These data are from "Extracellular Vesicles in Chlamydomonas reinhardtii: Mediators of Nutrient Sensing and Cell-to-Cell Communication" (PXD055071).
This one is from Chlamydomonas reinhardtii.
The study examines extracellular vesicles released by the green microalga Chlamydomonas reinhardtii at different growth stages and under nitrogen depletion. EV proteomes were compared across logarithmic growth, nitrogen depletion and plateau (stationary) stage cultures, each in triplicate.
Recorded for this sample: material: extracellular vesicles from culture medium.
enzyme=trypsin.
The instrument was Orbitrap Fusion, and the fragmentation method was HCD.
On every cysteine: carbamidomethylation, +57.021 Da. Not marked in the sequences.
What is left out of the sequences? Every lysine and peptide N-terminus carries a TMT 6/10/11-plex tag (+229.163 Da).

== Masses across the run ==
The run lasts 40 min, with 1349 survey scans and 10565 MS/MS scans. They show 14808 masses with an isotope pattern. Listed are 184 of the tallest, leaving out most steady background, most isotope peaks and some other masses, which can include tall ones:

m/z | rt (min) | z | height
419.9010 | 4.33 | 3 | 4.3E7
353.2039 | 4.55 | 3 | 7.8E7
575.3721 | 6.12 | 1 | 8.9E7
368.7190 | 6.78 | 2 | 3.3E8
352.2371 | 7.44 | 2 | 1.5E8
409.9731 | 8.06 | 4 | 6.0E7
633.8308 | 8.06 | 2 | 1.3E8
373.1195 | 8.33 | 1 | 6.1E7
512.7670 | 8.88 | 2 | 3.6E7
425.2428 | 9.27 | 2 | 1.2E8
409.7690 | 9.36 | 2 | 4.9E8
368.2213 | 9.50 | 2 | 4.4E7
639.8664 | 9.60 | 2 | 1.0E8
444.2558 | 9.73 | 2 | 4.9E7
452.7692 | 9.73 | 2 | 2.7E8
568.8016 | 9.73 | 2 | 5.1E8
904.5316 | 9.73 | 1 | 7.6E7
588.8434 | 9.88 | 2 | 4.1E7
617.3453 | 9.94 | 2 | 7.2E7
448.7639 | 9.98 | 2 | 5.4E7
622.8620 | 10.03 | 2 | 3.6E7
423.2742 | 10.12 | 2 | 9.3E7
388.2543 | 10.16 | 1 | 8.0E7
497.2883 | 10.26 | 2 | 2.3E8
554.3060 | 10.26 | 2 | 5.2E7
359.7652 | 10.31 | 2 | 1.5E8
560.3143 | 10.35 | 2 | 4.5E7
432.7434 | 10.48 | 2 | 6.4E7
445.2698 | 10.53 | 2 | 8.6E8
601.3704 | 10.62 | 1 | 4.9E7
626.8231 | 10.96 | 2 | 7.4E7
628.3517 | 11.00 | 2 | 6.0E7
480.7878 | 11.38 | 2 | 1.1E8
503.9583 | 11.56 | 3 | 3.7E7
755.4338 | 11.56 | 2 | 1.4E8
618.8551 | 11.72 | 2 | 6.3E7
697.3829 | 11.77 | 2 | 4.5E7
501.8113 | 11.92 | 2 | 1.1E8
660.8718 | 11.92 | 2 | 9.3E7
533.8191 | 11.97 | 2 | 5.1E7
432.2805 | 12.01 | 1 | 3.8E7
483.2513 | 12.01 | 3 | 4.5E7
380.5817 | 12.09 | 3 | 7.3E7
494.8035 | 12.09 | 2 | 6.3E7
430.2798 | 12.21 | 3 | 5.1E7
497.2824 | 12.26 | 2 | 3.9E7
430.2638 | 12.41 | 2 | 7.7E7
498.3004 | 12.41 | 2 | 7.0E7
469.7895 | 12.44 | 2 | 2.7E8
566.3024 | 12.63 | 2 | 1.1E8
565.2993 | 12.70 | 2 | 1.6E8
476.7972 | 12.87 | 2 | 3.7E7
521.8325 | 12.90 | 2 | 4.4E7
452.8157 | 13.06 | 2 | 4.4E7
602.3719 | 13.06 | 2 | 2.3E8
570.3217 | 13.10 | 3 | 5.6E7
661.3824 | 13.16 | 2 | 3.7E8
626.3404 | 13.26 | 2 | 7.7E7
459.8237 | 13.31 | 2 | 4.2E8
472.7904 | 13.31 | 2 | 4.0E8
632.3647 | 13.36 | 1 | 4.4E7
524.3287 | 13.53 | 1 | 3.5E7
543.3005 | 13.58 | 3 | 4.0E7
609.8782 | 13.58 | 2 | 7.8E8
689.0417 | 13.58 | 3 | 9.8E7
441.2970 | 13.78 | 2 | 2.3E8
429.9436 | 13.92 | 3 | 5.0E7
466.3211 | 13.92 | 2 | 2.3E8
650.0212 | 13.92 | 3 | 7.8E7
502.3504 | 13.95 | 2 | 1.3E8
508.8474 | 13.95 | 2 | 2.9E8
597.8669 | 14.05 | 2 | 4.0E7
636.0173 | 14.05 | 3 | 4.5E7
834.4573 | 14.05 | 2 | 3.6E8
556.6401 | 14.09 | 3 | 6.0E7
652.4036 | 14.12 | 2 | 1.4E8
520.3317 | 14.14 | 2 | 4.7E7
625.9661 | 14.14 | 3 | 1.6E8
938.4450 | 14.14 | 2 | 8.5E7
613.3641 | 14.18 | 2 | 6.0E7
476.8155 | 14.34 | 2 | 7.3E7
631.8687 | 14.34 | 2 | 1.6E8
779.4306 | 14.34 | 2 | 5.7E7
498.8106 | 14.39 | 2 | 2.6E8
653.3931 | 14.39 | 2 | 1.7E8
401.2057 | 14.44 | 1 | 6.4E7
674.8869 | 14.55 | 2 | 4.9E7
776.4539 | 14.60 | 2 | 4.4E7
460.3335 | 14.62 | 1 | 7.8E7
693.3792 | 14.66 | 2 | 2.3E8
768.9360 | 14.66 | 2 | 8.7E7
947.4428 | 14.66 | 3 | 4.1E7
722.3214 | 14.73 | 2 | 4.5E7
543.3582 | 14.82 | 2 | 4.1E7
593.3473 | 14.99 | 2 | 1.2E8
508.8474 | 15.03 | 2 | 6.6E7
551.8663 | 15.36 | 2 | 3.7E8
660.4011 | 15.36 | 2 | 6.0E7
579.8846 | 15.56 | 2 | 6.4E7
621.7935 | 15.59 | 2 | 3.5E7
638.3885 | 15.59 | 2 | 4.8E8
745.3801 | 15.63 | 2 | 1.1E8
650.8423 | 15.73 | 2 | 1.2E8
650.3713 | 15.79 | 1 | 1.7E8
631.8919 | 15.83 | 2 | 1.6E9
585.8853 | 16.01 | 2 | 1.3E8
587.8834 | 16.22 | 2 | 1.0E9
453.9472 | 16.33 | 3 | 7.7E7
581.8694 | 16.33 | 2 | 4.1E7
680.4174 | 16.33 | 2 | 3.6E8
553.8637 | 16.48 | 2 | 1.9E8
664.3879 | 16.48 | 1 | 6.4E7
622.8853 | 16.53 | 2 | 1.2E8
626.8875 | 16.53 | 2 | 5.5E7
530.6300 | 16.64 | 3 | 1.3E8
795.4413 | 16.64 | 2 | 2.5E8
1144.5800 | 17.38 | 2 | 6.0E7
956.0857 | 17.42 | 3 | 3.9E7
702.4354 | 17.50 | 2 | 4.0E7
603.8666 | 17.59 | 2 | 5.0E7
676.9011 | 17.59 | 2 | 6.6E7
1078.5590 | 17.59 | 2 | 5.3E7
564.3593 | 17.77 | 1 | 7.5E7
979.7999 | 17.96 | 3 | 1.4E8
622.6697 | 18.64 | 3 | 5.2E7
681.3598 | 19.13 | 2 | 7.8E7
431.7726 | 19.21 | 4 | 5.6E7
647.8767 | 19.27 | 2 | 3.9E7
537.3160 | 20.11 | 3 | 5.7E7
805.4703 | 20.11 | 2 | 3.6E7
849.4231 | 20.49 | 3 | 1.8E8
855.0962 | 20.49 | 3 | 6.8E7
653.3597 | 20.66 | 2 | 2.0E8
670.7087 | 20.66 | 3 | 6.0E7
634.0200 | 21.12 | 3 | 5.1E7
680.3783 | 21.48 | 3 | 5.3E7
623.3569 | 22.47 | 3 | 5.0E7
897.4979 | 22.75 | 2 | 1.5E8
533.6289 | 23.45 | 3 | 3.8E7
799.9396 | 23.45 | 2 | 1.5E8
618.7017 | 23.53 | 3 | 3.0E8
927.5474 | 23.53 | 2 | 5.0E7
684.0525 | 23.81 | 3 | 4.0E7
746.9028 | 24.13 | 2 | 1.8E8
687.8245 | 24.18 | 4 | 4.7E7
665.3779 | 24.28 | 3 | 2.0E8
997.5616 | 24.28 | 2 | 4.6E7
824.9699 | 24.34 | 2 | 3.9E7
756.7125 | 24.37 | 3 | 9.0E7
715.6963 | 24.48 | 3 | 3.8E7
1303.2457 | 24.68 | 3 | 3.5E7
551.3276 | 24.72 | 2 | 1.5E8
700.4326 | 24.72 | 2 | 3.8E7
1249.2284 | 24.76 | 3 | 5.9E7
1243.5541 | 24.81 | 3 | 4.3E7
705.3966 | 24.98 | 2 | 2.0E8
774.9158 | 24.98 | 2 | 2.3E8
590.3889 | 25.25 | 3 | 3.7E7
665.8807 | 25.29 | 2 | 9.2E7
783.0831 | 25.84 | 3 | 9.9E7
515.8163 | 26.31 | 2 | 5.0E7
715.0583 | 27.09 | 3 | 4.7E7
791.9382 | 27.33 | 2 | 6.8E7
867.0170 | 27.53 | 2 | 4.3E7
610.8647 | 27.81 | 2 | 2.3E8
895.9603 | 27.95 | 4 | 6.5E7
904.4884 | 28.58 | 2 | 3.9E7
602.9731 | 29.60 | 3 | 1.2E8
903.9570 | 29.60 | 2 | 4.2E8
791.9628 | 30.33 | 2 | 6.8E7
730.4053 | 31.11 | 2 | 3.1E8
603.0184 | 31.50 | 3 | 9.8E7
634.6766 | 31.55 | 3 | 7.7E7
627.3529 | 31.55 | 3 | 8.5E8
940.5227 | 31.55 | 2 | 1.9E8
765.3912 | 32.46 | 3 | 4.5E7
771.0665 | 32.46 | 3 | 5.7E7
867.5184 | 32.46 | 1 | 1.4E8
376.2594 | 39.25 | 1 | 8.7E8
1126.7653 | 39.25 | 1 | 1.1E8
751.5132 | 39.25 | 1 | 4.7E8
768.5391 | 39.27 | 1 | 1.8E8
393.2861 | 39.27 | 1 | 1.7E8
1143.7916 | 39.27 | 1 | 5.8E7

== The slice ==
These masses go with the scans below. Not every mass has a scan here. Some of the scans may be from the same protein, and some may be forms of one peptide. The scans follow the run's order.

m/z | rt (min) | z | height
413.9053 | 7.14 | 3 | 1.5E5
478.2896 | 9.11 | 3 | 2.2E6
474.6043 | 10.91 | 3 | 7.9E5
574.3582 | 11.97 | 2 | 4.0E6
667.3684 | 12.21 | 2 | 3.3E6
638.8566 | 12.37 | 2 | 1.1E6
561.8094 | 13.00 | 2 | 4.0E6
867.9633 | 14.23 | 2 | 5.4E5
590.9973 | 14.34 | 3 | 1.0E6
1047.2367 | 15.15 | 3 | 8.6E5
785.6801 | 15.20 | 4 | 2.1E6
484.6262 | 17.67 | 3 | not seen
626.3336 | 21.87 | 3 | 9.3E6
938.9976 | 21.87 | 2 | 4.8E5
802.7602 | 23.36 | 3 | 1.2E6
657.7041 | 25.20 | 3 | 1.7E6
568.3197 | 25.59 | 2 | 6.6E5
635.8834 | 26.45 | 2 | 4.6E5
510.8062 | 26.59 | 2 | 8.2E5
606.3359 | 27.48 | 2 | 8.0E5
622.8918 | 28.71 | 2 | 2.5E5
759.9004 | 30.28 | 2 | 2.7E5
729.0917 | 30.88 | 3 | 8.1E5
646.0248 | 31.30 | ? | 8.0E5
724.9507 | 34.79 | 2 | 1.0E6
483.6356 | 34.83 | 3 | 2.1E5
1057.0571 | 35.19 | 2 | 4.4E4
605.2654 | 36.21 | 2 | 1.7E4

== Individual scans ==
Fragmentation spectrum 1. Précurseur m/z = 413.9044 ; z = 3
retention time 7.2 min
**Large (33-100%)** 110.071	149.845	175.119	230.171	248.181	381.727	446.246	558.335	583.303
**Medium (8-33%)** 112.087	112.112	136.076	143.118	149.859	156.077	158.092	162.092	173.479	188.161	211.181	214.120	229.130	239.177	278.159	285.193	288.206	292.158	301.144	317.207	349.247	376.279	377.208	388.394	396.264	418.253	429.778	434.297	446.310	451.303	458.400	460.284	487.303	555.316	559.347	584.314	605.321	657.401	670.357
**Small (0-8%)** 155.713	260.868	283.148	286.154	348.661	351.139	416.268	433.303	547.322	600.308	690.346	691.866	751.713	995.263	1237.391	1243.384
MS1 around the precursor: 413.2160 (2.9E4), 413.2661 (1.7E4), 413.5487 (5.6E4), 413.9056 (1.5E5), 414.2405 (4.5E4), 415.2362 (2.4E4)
Candidates, best first:
1) SEHVAAAVAR - 85%
2) something else - 15%
Source protein: Protein ROOT HAIR DEFECTIVE 3 homolog (CHLRE_10g439600v5, A0A2K3DAF4)
Explained peaks: y1+ 175.119 | y4+ 416.268 | y5+ 487.303 | y6+ 558.335 | y7+ 657.401 | b1+ 317.207 | b2+ 446.246 | b3+ 583.303 | b3++ 292.158 | b5++ 377.208 | y1-NH3+ 158.092 | y2-NH3+ 229.130 | b3-H2O++ 283.148 | a2+ 418.253 | a3+ 555.316 | int(AAA) 214.120 | H immonium 110.071 | R-NH3 immonium 112.087 | tag ion 230.171

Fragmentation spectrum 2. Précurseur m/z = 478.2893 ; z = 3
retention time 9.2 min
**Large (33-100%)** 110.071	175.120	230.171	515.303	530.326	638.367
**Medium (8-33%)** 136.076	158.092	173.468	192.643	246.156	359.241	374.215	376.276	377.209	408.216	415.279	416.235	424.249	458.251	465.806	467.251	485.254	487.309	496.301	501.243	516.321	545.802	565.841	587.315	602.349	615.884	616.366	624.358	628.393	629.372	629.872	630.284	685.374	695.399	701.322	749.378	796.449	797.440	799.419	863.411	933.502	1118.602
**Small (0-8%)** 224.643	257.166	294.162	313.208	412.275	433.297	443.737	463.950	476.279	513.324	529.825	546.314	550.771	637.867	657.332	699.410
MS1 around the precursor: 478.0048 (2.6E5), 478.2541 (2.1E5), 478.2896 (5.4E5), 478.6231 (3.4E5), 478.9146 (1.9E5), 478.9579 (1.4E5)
Candidates, best first:
1) LKETEAQR - 75%
2) something else - 25%
Source protein: Uncharacterized protein (CHLRE_11g478800v5, A0A2K3D8I4), if the peptide is right
Explained peaks: y1+ 175.120 | y3+ 374.215 | y7++ 545.802 | b3++ 415.279 | b4++ 465.806 | b5++ 530.326 | b6++ 565.841 | b7++ 629.872 | y1-NH3+ 158.092 | y4-H2O+ 485.254 | tag ion 230.171

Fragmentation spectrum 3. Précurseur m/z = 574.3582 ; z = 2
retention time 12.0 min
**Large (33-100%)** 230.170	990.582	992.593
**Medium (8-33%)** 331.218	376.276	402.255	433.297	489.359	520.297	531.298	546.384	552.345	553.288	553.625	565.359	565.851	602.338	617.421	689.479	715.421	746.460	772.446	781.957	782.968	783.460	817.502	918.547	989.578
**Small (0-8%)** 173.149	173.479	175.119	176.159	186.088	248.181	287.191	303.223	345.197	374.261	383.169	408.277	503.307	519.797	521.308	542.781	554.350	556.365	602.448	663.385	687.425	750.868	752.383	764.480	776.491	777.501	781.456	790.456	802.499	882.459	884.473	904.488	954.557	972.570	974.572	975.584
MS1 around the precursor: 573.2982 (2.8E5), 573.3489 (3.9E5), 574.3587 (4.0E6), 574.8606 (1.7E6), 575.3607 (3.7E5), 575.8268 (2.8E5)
Candidates, best first:
1) TAEAIGK - 90%
Source protein: UDP-glucose 6-dehydrogenase (CHLRE_06g278185v5, A8J914)
Explained peaks: y1+ 376.276 | y2+ 433.297 | y3+ 546.384 | y4+ 617.421 | y5+ 746.460 | y6+ 817.502 | b1+ 331.218 | b2+ 402.255 | b3+ 531.298 | b4+ 602.338 | b5+ 715.421 | b6+ 772.446 | a1+ 303.223 | a2+ 374.261 | a3+ 503.307 | a5+ 687.425 | parent-H2O++ 565.359 | parent-NH3++ 565.851 | tag ion 230.170

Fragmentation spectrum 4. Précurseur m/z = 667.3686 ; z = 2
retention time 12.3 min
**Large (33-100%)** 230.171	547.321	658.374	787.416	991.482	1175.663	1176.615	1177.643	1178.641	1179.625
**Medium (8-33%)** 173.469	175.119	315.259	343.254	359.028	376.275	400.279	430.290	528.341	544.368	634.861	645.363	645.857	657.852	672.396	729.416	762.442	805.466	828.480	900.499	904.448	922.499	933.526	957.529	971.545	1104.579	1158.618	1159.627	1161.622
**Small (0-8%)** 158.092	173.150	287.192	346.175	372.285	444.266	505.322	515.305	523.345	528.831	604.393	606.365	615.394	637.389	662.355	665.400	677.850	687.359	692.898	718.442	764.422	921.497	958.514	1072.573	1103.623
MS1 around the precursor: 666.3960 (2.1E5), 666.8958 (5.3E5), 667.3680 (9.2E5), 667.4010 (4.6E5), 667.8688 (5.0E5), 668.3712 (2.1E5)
Candidates, best first:
1) ISGGGADLATSR - 99%
Source protein: 1,3-beta-glucan synthase (CHLRE_03g198200v5, A0A2K3DYT3)
Explained peaks: y1+ 175.119 | y5+ 547.321 | y6+ 662.355 | y10+ 904.448 | y11+ 991.482 | b1+ 343.254 | b2+ 430.290 | b6+ 672.396 | b7+ 787.416 | b8+ 900.499 | b9+ 971.545 | b11+ 1159.627 | y1-NH3+ 158.092 | y3-NH3+ 346.175 | a1+ 315.259 | tag ion 230.171

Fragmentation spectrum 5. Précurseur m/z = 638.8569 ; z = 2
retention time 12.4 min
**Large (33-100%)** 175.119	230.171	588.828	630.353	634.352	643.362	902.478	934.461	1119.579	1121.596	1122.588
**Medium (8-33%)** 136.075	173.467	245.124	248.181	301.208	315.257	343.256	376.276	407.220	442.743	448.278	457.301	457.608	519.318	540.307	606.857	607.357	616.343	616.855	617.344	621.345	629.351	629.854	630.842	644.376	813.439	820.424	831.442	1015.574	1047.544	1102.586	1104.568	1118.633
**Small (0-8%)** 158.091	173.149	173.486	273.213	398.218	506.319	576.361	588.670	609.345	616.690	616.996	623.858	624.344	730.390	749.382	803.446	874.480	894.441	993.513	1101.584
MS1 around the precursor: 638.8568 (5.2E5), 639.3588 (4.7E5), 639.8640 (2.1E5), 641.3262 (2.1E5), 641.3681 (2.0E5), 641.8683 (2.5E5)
Candidates, best first:
1) LNADSTAISR - 99%
Source protein: 4a-hydroxytetrahydrobiopterin dehydratase (CHLRE_04g223800v5, A0A2K3DUF5)
Explained peaks: y1+ 175.119 | y6+ 634.352 | y7+ 749.382 | y8+ 820.424 | y9+ 934.461 | b1+ 343.256 | b2+ 457.301 | b4+ 643.362 | b5+ 730.390 | b6+ 831.442 | b7+ 902.478 | b8+ 1015.574 | b9+ 1102.586 | y1-NH3+ 158.091 | y2-NH3+ 245.124 | y6-H2O+ 616.343 | b6-H2O+ 813.439 | a1+ 315.257 | a6+ 803.446 | a7+ 874.480 | parent-H2O++ 629.854 | parent-NH3++ 630.353 | tag ion 230.171

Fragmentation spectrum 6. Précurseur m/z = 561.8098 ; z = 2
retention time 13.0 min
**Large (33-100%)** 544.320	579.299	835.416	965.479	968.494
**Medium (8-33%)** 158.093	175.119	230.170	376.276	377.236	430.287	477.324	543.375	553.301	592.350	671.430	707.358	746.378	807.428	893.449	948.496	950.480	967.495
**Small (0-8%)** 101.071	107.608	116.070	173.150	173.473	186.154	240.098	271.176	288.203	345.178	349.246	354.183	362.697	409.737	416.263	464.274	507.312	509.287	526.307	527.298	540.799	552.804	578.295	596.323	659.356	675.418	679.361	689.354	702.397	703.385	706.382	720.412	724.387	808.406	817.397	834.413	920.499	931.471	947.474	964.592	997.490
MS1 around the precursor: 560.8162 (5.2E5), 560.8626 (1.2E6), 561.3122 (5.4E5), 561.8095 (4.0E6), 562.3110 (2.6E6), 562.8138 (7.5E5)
Candidates, best first:
1) FSDQQLR - 99%
Source protein: Ribosomal protein (CHLRE_02g088900v5, A8I8Z4)
Explained peaks: y1+ 175.119 | y2+ 288.203 | y3+ 416.263 | y4+ 544.320 | y5+ 659.356 | y6+ 746.378 | b1+ 377.236 | b2+ 464.274 | b3+ 579.299 | b4+ 707.358 | b5+ 835.416 | b6+ 948.496 | y1-NH3+ 158.093 | y2-NH3+ 271.176 | y4-H2O+ 526.307 | y4-NH3+ 527.298 | b4-H2O+ 689.354 | b5-H2O+ 817.397 | b6-NH3+ 931.471 | a1+ 349.246 | a4+ 679.361 | parent-H2O++ 552.804 | parent-NH3++ 553.301 | Q immonium 101.071 | tag ion 230.170

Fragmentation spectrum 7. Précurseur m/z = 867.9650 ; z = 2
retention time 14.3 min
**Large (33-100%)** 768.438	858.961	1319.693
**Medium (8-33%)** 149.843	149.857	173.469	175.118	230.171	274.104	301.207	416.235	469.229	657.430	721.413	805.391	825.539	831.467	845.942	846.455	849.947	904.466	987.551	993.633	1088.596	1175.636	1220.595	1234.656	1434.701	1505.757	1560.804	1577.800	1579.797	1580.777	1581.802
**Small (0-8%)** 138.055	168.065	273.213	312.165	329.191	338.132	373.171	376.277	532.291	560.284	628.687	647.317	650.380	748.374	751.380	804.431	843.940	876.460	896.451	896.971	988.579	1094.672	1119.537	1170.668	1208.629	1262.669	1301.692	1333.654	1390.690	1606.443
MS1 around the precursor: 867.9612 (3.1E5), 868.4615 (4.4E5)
Candidates, best first:
1) ADGSSTGVGSATLGVAR - 99%
Source protein: Uncharacterized protein (CHLRE_05g244350v5, A0A2K3DS89)
Explained peaks: y1+ 175.118 | y9+ 831.467 | y11+ 987.551 | y12+ 1088.596 | y13+ 1175.636 | y14+ 1262.669 | y15+ 1319.693 | y16+ 1434.701 | b1+ 301.207 | b2+ 416.235 | b4+ 560.284 | b5+ 647.317 | b6+ 748.374 | b7+ 805.391 | b8+ 904.466 | b11+ 1119.537 | b12+ 1220.595 | b13+ 1333.654 | b14+ 1390.690 | b16+ 1560.804 | y15-H2O+ 1301.692 | a1+ 273.213 | a4+ 532.291 | a8+ 876.460 | parent-H2O++ 858.961 | tag ion 230.171

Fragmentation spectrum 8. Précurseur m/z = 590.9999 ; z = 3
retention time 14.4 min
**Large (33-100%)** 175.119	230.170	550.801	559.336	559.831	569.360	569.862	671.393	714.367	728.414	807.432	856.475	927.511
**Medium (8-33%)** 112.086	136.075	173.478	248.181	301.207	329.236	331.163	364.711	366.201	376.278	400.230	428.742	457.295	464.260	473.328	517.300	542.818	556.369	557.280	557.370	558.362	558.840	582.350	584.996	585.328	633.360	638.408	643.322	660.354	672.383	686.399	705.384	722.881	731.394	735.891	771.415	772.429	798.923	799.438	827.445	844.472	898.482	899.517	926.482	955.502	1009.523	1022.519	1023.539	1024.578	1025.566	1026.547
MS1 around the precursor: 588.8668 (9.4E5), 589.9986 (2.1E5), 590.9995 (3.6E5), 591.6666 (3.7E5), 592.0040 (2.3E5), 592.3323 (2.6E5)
Candidates, best first: no peptide assigned

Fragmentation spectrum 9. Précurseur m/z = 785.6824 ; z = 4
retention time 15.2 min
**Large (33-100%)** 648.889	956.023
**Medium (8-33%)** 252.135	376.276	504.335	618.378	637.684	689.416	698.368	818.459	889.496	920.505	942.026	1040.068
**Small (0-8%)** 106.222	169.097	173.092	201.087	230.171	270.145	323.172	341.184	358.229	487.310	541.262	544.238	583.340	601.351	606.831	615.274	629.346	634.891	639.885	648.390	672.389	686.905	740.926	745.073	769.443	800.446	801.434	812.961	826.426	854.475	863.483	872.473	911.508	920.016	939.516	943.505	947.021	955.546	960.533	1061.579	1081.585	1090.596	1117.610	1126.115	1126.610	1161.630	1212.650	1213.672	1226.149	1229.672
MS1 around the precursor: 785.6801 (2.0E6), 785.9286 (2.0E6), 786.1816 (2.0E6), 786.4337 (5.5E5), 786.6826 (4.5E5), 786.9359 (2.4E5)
Candidates, best first:
1) QGPAN[Deamidated]GALKPSGSTNAPATAAEANQK - 99%
Source protein: EF-hand domain-containing protein (CHLRE_17g724750v5, A8J6L6)
Explained peaks: y1+ 376.276 | y2+ 504.335 | y3+ 618.378 | y4+ 689.416 | y5+ 818.459 | y6+ 889.496 | y7+ 960.533 | y8+ 1061.579 | y10+ 1229.672 | b1+ 358.229 | b4+ 583.340 | b5+ 698.368 | b7+ 826.426 | b8+ 939.516 | b9++ 648.889 | b11++ 740.926 | b12++ 769.443 | b13++ 812.961 | b14++ 863.483 | b15++ 920.505 | b16++ 956.023 | b18++ 1040.068 | b19++ 1090.596 | b20++ 1126.115 | b21++ 1161.630 | b22++ 1226.149 | y2-NH3+ 487.310 | y3-NH3+ 601.351 | y4-NH3+ 672.389 | y5-H2O+ 800.446 | y5-NH3+ 801.434 | y6-NH3+ 872.473 | y7-NH3+ 943.505 | y10-NH3+ 1212.650 | y10-NH3++ 606.831 | b9-H2O++ 639.885 | b14-H2O++ 854.475 | b16-H2O++ 947.021 | b19-H2O++ 1081.585 | int(PA) 169.097 | int(AT) 173.092 | int(AE) 201.087 | int(PAT-H2O) 252.135 | int(PAT) 270.145 | int(APAT) 341.184 | int(PATAAE) 541.262 | int(PSGSTN) 544.238 | tag ion 230.171 | b20++ isotope 1126.610

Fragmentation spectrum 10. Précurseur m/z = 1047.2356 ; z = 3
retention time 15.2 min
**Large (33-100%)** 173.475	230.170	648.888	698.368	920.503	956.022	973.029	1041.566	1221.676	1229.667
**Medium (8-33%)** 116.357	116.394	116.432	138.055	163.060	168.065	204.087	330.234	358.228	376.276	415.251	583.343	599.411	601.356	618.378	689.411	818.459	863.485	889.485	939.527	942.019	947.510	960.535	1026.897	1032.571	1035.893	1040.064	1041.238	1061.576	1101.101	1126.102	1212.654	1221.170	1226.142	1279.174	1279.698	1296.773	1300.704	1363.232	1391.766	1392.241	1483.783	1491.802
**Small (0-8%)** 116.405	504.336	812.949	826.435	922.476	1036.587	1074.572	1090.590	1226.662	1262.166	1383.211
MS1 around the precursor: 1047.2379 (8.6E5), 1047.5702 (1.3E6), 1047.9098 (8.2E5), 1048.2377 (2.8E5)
The same neutral mass as scan 9, in a different charge state and at about the same time. Recurring here: scan 9's y2+, y3+, y4+, y5+, y6+, y7+, y8+ and y10+.
Candidates, best first:
1) QGPAN[Deamidated]GALKPSGSTNAPATAAEANQK - 99%
Source protein: EF-hand domain-containing protein (CHLRE_17g724750v5, A8J6L6)
Explained peaks: y1+ 376.276 | y2+ 504.336 | y3+ 618.378 | y4+ 689.411 | y5+ 818.459 | y6+ 889.485 | y7+ 960.535 | y8+ 1061.576 | y10+ 1229.667 | y11+ 1300.704 | y17++ 922.476 | y18++ 1101.101 | y21++ 1221.676 | y22++ 1279.174 | y24++ 1363.232 | y25++ 1391.766 | b1+ 358.228 | b2+ 415.251 | b4+ 583.343 | b5+ 698.368 | b7+ 826.435 | b8+ 939.527 | b9+ 1296.773 | b9++ 648.888 | b13++ 812.949 | b14++ 863.485 | b15++ 920.503 | b16++ 956.022 | b18++ 1040.064 | b19++ 1090.590 | b20++ 1126.102 | b22++ 1226.142 | y3-NH3+ 601.356 | y10-NH3+ 1212.654 | y25-NH3++ 1383.211 | b16-NH3++ 947.510 | a1+ 330.234 | parent-H2O+++ 1041.238 | parent-NH3+++ 1041.566 | int(GALK) 599.411 | tag ion 230.170

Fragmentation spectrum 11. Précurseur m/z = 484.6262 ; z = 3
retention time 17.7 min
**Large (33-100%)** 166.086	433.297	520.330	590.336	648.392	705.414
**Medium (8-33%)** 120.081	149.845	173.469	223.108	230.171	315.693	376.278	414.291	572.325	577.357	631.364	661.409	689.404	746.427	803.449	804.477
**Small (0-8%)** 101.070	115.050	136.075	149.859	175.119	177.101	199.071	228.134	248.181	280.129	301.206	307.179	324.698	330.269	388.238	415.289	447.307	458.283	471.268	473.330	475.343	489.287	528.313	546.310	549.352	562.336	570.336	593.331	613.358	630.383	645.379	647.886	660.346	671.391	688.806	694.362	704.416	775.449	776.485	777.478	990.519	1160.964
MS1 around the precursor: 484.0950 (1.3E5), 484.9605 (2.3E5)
Candidates, best first:
1) ALYAGVQSGK - 99%
Source protein: GPR1/FUN34/yaaH family protein (CHLRE_17g700750v5, A8IQG4)
Explained peaks: y1+ 376.278 | y2+ 433.297 | y3+ 520.330 | y4++ 324.698 | b1+ 301.206 | b2+ 414.291 | b3+ 577.357 | b4+ 648.392 | b5+ 705.414 | b6+ 804.477 | y2-H2O+ 415.289 | y4-NH3+ 631.364 | y4-H2O++ 315.693 | b4-H2O+ 630.383 | a6+ 776.485 | int(VQ) 228.134 | Q immonium 101.070 | Y immonium 136.075 | tag ion 230.171

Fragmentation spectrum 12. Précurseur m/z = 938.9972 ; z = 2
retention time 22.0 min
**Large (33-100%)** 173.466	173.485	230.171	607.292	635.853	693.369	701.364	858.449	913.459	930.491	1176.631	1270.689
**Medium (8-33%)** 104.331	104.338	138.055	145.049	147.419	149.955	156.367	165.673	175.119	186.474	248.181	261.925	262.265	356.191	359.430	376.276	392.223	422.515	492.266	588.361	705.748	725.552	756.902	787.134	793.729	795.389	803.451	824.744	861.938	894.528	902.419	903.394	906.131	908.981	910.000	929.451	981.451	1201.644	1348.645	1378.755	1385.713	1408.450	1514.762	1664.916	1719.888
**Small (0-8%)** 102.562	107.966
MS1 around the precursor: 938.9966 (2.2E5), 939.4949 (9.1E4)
Candidates, best first:
1) FDDKPDYSYLR - 95%
Source protein: non-specific serine/threonine protein kinase (CHLRE_12g549750v5, A8IYG8)
Explained peaks: y1+ 175.119 | y5+ 701.364 | y8+ 1270.689 | y8++ 635.853 | y9+ 1385.713 | y9++ 693.369 | b2+ 492.266 | b3+ 607.292 | b6+ 1176.631 | b9++ 795.389 | parent-NH3++ 930.491 | tag ion 230.171

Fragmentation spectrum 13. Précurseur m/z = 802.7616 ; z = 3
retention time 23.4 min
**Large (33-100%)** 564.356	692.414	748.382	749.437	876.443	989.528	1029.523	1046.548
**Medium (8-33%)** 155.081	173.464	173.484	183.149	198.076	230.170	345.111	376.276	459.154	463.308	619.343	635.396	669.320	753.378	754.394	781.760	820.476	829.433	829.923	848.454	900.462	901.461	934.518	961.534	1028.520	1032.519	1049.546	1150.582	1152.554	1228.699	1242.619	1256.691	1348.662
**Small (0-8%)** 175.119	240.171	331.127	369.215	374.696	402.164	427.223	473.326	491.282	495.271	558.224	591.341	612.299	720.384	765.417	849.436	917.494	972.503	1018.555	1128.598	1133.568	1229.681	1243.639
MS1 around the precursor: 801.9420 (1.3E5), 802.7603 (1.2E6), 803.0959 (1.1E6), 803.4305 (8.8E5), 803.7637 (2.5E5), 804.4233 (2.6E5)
Candidates, best first:
1) FNQEQLGPITDNAGGATSK - 99%
Source protein: 1,3-beta-glucan synthase (CHLRE_03g198200v5, A0A2K3DYT3)
Explained peaks: y1+ 376.276 | y2+ 463.308 | y3+ 564.356 | y4+ 635.396 | y5+ 692.414 | y6+ 749.437 | y7+ 820.476 | y8+ 934.518 | y9+ 1049.546 | y10+ 1150.582 | b2+ 491.282 | b3+ 619.343 | b4+ 748.382 | b5+ 876.443 | b6+ 989.528 | b7+ 1046.548 | b9+ 1256.691 | y8-NH3+ 917.494 | y9-NH3+ 1032.519 | y10-NH3+ 1133.568 | b6-NH3+ 972.503 | b7-NH3+ 1029.523 | a3+ 591.341 | a4+ 720.384 | a5+ 848.454 | a6+ 961.534 | a7+ 1018.555 | a9+ 1228.699 | int(GP) 155.081 | int(TDN) 331.127 | int(GPIT) 369.215 | int(TDNA) 402.164 | int(PITDNA) 612.299 | tag ion 230.170

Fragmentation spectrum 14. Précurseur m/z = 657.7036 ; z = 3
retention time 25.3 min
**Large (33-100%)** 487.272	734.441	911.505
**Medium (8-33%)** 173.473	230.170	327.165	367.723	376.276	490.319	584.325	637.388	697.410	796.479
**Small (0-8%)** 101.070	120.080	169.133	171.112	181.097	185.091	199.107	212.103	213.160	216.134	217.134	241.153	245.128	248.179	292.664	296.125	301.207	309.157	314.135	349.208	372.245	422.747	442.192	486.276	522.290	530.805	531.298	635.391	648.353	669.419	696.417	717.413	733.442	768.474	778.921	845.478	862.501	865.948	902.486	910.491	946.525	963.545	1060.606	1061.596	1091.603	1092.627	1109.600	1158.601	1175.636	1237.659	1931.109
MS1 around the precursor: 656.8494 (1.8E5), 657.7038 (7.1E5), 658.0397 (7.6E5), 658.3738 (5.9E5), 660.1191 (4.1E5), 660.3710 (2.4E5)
Candidates, best first:
1) AADPIVDPTQPFNK - 99%
Source protein: 1,3-beta-glucan synthase (CHLRE_03g198200v5, A0A2K3DYT3)
Explained peaks: y1+ 376.276 | y2+ 490.319 | y3+ 637.388 | y4+ 734.441 | y4++ 367.723 | y5+ 862.501 | y6+ 963.545 | y7+ 1060.606 | y7++ 530.805 | y8+ 1175.636 | b1+ 301.207 | b2+ 372.245 | b3+ 487.272 | b4+ 584.325 | b5+ 697.410 | b6+ 796.479 | b7+ 911.505 | b9+ 1109.600 | b10+ 1237.659 | y4-NH3+ 717.413 | y5-NH3+ 845.478 | y6-NH3+ 946.525 | y7-NH3++ 522.290 | y8-NH3+ 1158.601 | b9-H2O+ 1091.603 | a5+ 669.419 | int(PT-CO) 171.112 | int(PT-H2O) 181.097 | int(PT) 199.107 | int(IV) 213.160 | int(PF-CO) 217.134 | int(PF) 245.128 | int(DPT-H2O) 296.125 | int(PTQ-H2O) 309.157 | int(DPT) 314.135 | int(PTQ) 327.165 | int(DPTQ) 442.192 | Q immonium 101.070 | F immonium 120.080 | tag ion 230.170

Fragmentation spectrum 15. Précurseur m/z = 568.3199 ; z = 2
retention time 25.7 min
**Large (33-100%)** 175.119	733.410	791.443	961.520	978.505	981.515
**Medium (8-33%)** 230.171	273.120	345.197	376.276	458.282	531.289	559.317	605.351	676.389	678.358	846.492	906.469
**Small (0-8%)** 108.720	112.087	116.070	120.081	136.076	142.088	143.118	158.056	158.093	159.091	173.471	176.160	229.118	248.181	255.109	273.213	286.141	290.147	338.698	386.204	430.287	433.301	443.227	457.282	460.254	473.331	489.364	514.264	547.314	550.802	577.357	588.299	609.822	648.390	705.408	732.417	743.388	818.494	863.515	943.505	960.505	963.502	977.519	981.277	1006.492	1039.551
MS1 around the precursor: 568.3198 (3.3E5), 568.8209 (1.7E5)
Candidates, best first:
1) DLFAGLDR - 98%
Source protein: Uncharacterized protein (CHLRE_03g154950v5, A8J7L6)
Explained peaks: y1+ 175.119 | y2+ 290.147 | y4+ 460.254 | y5+ 531.289 | y6+ 678.358 | y7+ 791.443 | b1+ 345.197 | b2+ 458.282 | b3+ 605.351 | b4+ 676.389 | b5+ 733.410 | b6+ 846.492 | b7+ 961.520 | y1-NH3+ 158.093 | y2-NH3+ 273.120 | y3-NH3+ 386.204 | y4-NH3+ 443.227 | y5-NH3+ 514.264 | b7-H2O+ 943.505 | a2+ 430.287 | a3+ 577.357 | a4+ 648.390 | a6+ 818.494 | parent-H2O++ 559.317 | int(LD) 229.118 | int(GLD) 286.141 | R-NH3 immonium 112.087 | F immonium 120.081 | tag ion 230.171

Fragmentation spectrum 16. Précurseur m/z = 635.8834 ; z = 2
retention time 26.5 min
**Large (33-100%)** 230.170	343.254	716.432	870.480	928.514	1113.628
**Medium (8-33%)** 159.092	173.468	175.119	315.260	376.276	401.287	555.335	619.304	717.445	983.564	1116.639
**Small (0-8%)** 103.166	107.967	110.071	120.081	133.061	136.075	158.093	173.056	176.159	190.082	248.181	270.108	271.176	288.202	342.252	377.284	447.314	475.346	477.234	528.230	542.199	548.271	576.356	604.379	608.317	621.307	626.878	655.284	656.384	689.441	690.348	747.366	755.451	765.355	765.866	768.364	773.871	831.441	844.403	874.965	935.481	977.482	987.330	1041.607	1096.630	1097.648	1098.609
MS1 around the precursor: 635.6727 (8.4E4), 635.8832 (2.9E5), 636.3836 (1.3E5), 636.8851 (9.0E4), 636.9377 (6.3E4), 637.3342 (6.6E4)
Candidates, best first:
1) LPDTVDIIR - 99%
Source protein: SPX domain-containing protein (CHLRE_01g005500v5, A0A2K3E503)
Explained peaks: y1+ 175.119 | y2+ 288.202 | y3+ 401.287 | y6+ 716.432 | y8+ 928.514 | b1+ 343.254 | b3+ 555.335 | b4+ 656.384 | b5+ 755.451 | b6+ 870.480 | b7+ 983.564 | y1-NH3+ 158.093 | y2-NH3+ 271.176 | a1+ 315.260 | parent-H2O++ 626.878 | int(PDTVD) 528.230 | tag ion 230.170

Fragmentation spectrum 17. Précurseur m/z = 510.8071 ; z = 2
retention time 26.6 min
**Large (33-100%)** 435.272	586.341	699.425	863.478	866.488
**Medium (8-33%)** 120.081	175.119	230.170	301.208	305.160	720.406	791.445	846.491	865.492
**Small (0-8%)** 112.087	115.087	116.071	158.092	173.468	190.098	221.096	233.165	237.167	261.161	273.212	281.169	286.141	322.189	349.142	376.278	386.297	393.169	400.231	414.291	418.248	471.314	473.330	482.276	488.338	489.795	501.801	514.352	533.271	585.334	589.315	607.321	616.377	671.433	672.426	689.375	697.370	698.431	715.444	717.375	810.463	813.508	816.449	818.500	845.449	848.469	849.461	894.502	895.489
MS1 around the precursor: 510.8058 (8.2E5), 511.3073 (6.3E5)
Candidates, best first:
1) ALGDLFR - 90%
Source protein: C2 domain-containing protein (CHLRE_16g660750v5, A0A2K3CTH6)
Explained peaks: y1+ 175.119 | y2+ 322.189 | y3+ 435.272 | y5+ 607.321 | y6+ 720.406 | b1+ 301.208 | b2+ 414.291 | b3+ 471.314 | b4+ 586.341 | b5+ 699.425 | b6+ 846.491 | y1-NH3+ 158.092 | y2-NH3+ 305.160 | y3-NH3+ 418.248 | y4-NH3+ 533.271 | y5-H2O+ 589.315 | a1+ 273.212 | a2+ 386.297 | a5+ 671.433 | a6+ 818.500 | parent-H2O++ 501.801 | int(LF-CO) 233.165 | int(LF) 261.161 | int(LGD) 286.141 | R-NH3 immonium 112.087 | F immonium 120.081 | tag ion 230.170

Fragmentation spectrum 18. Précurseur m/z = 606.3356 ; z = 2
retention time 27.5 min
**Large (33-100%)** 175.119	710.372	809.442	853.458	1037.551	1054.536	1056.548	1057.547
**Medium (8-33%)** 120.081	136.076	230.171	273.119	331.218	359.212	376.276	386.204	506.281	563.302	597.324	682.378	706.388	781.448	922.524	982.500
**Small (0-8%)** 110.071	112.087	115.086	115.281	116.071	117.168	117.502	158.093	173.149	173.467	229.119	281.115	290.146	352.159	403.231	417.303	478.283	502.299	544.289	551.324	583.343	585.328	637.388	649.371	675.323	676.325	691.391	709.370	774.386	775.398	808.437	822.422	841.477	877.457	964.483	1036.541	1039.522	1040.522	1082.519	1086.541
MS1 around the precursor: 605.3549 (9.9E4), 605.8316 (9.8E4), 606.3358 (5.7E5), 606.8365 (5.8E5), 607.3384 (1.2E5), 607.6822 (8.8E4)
Candidates, best first:
1) EFGFVLDR - 99%
Source protein: 5-oxoprolinase (CHLRE_07g325748v5, A0A2K3DJF9)
Explained peaks: y1+ 175.119 | y2+ 290.146 | y3+ 403.231 | y4+ 502.299 | y5+ 649.371 | y6+ 706.388 | y7+ 853.458 | b1+ 359.212 | b2+ 506.281 | b3+ 563.302 | b4+ 710.372 | b5+ 809.442 | b6+ 922.524 | b7+ 1037.551 | y1-NH3+ 158.093 | y2-NH3+ 273.119 | y3-NH3+ 386.204 | a1+ 331.218 | a2+ 478.283 | a4+ 682.378 | a5+ 781.448 | parent-H2O++ 597.324 | int(LD) 229.119 | R-NH3 immonium 112.087 | F immonium 120.081 | tag ion 230.171

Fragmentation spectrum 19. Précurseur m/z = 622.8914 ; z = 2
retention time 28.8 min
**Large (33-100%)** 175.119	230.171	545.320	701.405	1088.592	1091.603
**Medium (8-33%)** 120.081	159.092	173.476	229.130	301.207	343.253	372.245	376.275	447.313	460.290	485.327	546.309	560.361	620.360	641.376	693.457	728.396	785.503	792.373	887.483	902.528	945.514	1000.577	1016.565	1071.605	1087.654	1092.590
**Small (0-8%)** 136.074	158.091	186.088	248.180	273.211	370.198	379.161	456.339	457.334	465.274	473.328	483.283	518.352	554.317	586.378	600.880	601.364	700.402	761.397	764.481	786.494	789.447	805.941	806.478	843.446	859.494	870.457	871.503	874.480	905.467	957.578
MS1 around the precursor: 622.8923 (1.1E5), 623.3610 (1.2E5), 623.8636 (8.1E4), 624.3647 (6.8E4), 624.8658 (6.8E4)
Candidates, best first:
1) LLTLDATIR - 65%
2) something else - 35%
Source protein: Pyrrolo-quinoline quinone repeat domain-containing protein (CHLRE_16g690950v5, A0A2K3CSM3), if the peptide is right
Explained peaks: y1+ 175.119 | y4+ 460.290 | y7+ 789.447 | y8+ 902.528 | b1+ 343.253 | b2+ 456.339 | b5+ 785.503 | b7+ 957.578 | y1-NH3+ 158.091 | tag ion 230.171

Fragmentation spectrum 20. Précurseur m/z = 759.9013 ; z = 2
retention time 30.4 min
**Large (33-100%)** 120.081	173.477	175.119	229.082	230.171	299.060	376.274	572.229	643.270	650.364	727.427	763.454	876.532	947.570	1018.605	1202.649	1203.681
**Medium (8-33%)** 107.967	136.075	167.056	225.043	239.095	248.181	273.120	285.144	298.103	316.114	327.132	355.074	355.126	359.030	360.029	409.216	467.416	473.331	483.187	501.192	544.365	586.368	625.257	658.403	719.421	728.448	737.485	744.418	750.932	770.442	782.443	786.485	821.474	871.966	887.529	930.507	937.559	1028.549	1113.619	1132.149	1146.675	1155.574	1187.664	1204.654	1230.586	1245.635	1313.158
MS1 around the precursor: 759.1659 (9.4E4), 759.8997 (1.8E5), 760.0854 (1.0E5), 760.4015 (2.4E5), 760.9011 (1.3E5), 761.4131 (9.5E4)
Candidates, best first: unidentified

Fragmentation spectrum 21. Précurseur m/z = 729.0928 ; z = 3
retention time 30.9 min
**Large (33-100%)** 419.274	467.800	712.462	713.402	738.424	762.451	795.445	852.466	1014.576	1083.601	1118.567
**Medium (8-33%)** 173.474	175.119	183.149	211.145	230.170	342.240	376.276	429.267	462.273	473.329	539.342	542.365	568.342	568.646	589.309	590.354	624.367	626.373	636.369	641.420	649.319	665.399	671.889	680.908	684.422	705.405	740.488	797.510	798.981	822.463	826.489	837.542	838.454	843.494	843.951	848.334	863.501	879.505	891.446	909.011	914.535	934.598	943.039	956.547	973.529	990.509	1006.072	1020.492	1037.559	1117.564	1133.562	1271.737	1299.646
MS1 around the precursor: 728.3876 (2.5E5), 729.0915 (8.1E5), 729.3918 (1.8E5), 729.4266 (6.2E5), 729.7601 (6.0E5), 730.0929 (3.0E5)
Candidates, best first:
1) AQLVAMAPIKDEWVR - 99%
Source protein: GPR1/FUN34/yaaH family protein (CHLRE_17g700750v5, A8IQG4)
Explained peaks: y1+ 175.119 | y4+ 589.309 | y8+ 1271.737 | y8++ 636.369 | y9++ 671.889 | y12++ 822.463 | y14++ 943.039 | b2+ 429.267 | b4+ 641.420 | b5+ 712.462 | b6+ 843.494 | b7+ 914.535 | b11++ 798.981 | b12++ 863.501 | b13++ 956.547 | b14++ 1006.072 | tag ion 230.170

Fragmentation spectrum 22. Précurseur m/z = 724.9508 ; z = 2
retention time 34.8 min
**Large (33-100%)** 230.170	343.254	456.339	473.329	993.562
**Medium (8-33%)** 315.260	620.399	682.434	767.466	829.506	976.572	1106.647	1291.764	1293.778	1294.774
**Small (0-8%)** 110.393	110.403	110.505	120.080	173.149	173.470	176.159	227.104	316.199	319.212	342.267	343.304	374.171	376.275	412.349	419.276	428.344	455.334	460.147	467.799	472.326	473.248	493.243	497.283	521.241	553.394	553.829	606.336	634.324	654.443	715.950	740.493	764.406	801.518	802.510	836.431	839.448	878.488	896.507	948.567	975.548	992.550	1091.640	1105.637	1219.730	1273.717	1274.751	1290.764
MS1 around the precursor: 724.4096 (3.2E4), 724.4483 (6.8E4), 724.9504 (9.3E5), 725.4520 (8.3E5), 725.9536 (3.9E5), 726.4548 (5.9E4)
Candidates, best first:
1) ILPEFFPK - 99%
Source protein: 5-oxoprolinase (CHLRE_07g325748v5, A0A2K3DJF9)
Explained peaks: y1+ 376.275 | y2+ 473.329 | y3+ 620.399 | y4+ 767.466 | y5+ 896.507 | y6+ 993.562 | y6++ 497.283 | y7+ 1106.647 | y7++ 553.829 | b1+ 343.254 | b2+ 456.339 | b3+ 553.394 | b4+ 682.434 | b5+ 829.506 | b6+ 976.572 | y6-H2O+ 975.548 | a1+ 315.260 | a2+ 428.344 | a4+ 654.443 | parent-H2O++ 715.950 | int(PE) 227.104 | int(PEF) 374.171 | int(PEFF) 521.241 | F immonium 120.080 | tag ion 230.170

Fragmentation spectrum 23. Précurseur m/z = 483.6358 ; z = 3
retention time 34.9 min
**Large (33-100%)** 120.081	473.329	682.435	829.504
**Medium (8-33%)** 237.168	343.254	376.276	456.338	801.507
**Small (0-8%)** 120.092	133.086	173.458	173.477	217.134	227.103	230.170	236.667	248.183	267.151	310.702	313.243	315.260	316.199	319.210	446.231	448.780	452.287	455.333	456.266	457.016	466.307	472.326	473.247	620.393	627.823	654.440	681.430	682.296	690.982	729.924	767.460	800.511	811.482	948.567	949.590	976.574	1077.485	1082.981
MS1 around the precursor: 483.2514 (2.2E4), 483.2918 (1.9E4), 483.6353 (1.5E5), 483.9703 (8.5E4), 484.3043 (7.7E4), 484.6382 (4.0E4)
Same neutral mass as scan 22, in a different charge state and at about the same time. Shared peaks include scan 22's b2+, b4+, b5+, b6+, y1+, y2+, y3+ and y4+.
Candidates, best first:
1) ILPEFFPK - 99%
Source protein: 5-oxoprolinase (CHLRE_07g325748v5, A0A2K3DJF9)
Explained peaks: y1+ 376.276 | y2+ 473.329 | y2++ 237.168 | y3+ 620.393 | y3++ 310.702 | y4+ 767.460 | b1+ 343.254 | b2+ 456.338 | b4+ 682.435 | b5+ 829.504 | b6+ 976.574 | a1+ 315.260 | a4+ 654.440 | a5+ 801.507 | int(PE) 227.103 | F immonium 120.081 | tag ion 230.170

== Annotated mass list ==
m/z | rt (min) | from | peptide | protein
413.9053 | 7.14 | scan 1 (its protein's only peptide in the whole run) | SEHVAAAVAR | Protein ROOT HAIR DEFECTIVE 3 homolog (A0A2K3DAF4) (rests on one peptide)
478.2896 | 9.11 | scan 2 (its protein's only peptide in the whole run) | LKETEAQR (uncertain) | Uncharacterized protein (A0A2K3D8I4), if the peptide is right (rests on one peptide)
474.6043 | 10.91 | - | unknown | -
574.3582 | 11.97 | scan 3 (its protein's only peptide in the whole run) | TAEAIGK | UDP-glucose 6-dehydrogenase (A8J914) (rests on one peptide)
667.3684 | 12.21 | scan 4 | ISGGGADLATSR | 1,3-beta-glucan synthase (A0A2K3DYT3)
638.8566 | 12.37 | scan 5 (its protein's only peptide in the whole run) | LNADSTAISR | 4a-hydroxytetrahydrobiopterin dehydratase (A0A2K3DUF5) (rests on one peptide)
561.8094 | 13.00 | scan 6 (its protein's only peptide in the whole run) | FSDQQLR | Ribosomal protein (A8I8Z4) (rests on one peptide)
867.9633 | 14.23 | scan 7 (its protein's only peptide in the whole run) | ADGSSTGVGSATLGVAR | Uncharacterized protein (A0A2K3DS89) (rests on one peptide)
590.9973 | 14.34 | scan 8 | unknown | -
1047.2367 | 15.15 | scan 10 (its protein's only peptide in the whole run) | QGPAN[Deamidated]GALKPSGSTNAPATAAEANQK | EF-hand domain-containing protein (A8J6L6) (rests on one peptide)
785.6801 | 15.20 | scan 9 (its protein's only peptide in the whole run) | QGPAN[Deamidated]GALKPSGSTNAPATAAEANQK | EF-hand domain-containing protein (A8J6L6) (rests on one peptide)
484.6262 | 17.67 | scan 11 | ALYAGVQSGK | GPR1/FUN34/yaaH family protein (A8IQG4)
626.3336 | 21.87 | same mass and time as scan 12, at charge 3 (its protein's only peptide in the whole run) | FDDKPDYSYLR | non-specific serine/threonine protein kinase (A8IYG8) (rests on one peptide)
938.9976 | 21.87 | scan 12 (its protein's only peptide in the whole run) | FDDKPDYSYLR | non-specific serine/threonine protein kinase (A8IYG8) (rests on one peptide)
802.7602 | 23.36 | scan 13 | FNQEQLGPITDNAGGATSK | 1,3-beta-glucan synthase (A0A2K3DYT3)
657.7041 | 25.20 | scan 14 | AADPIVDPTQPFNK | 1,3-beta-glucan synthase (A0A2K3DYT3)
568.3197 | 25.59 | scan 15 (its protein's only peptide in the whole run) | DLFAGLDR | Uncharacterized protein (A8J7L6) (rests on one peptide)
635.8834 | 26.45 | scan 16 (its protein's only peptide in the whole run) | LPDTVDIIR | SPX domain-containing protein (A0A2K3E503) (rests on one peptide)
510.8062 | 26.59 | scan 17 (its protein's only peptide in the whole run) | ALGDLFR | C2 domain-containing protein (A0A2K3CTH6) (rests on one peptide)
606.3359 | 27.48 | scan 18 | EFGFVLDR | 5-oxoprolinase (A0A2K3DJF9)
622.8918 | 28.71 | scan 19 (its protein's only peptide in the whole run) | LLTLDATIR (uncertain) | Pyrrolo-quinoline quinone repeat domain-containing protein (A0A2K3CSM3), if the peptide is right (rests on one peptide)
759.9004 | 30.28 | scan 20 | unknown | -
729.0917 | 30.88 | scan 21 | AQLVAMAPIKDEWVR | GPR1/FUN34/yaaH family protein (A8IQG4)
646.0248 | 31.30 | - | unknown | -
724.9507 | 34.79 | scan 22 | ILPEFFPK | 5-oxoprolinase (A0A2K3DJF9)
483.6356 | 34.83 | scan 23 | ILPEFFPK | 5-oxoprolinase (A0A2K3DJF9)
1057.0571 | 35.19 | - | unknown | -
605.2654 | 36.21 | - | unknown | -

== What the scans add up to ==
- Scans 4, 13 and 14: 3 peptides of 1,3-beta-glucan synthase (CHLRE_03g198200v5, A0A2K3DYT3). These scans cover residues 282-300, 2609-2622 and 2846-2857 of its 3455 residues.
- Scans 11 and 21: 2 peptides of GPR1/FUN34/yaaH family protein (CHLRE_17g700750v5, A8IQG4). These scans cover residues 24-38 and 125-134 of its 223 residues.
- Scans 18, 22 and 23: 2 peptides of 5-oxoprolinase (CHLRE_07g325748v5, A0A2K3DJF9). These scans cover residues 425-432 and 674-681 of its 1441 residues.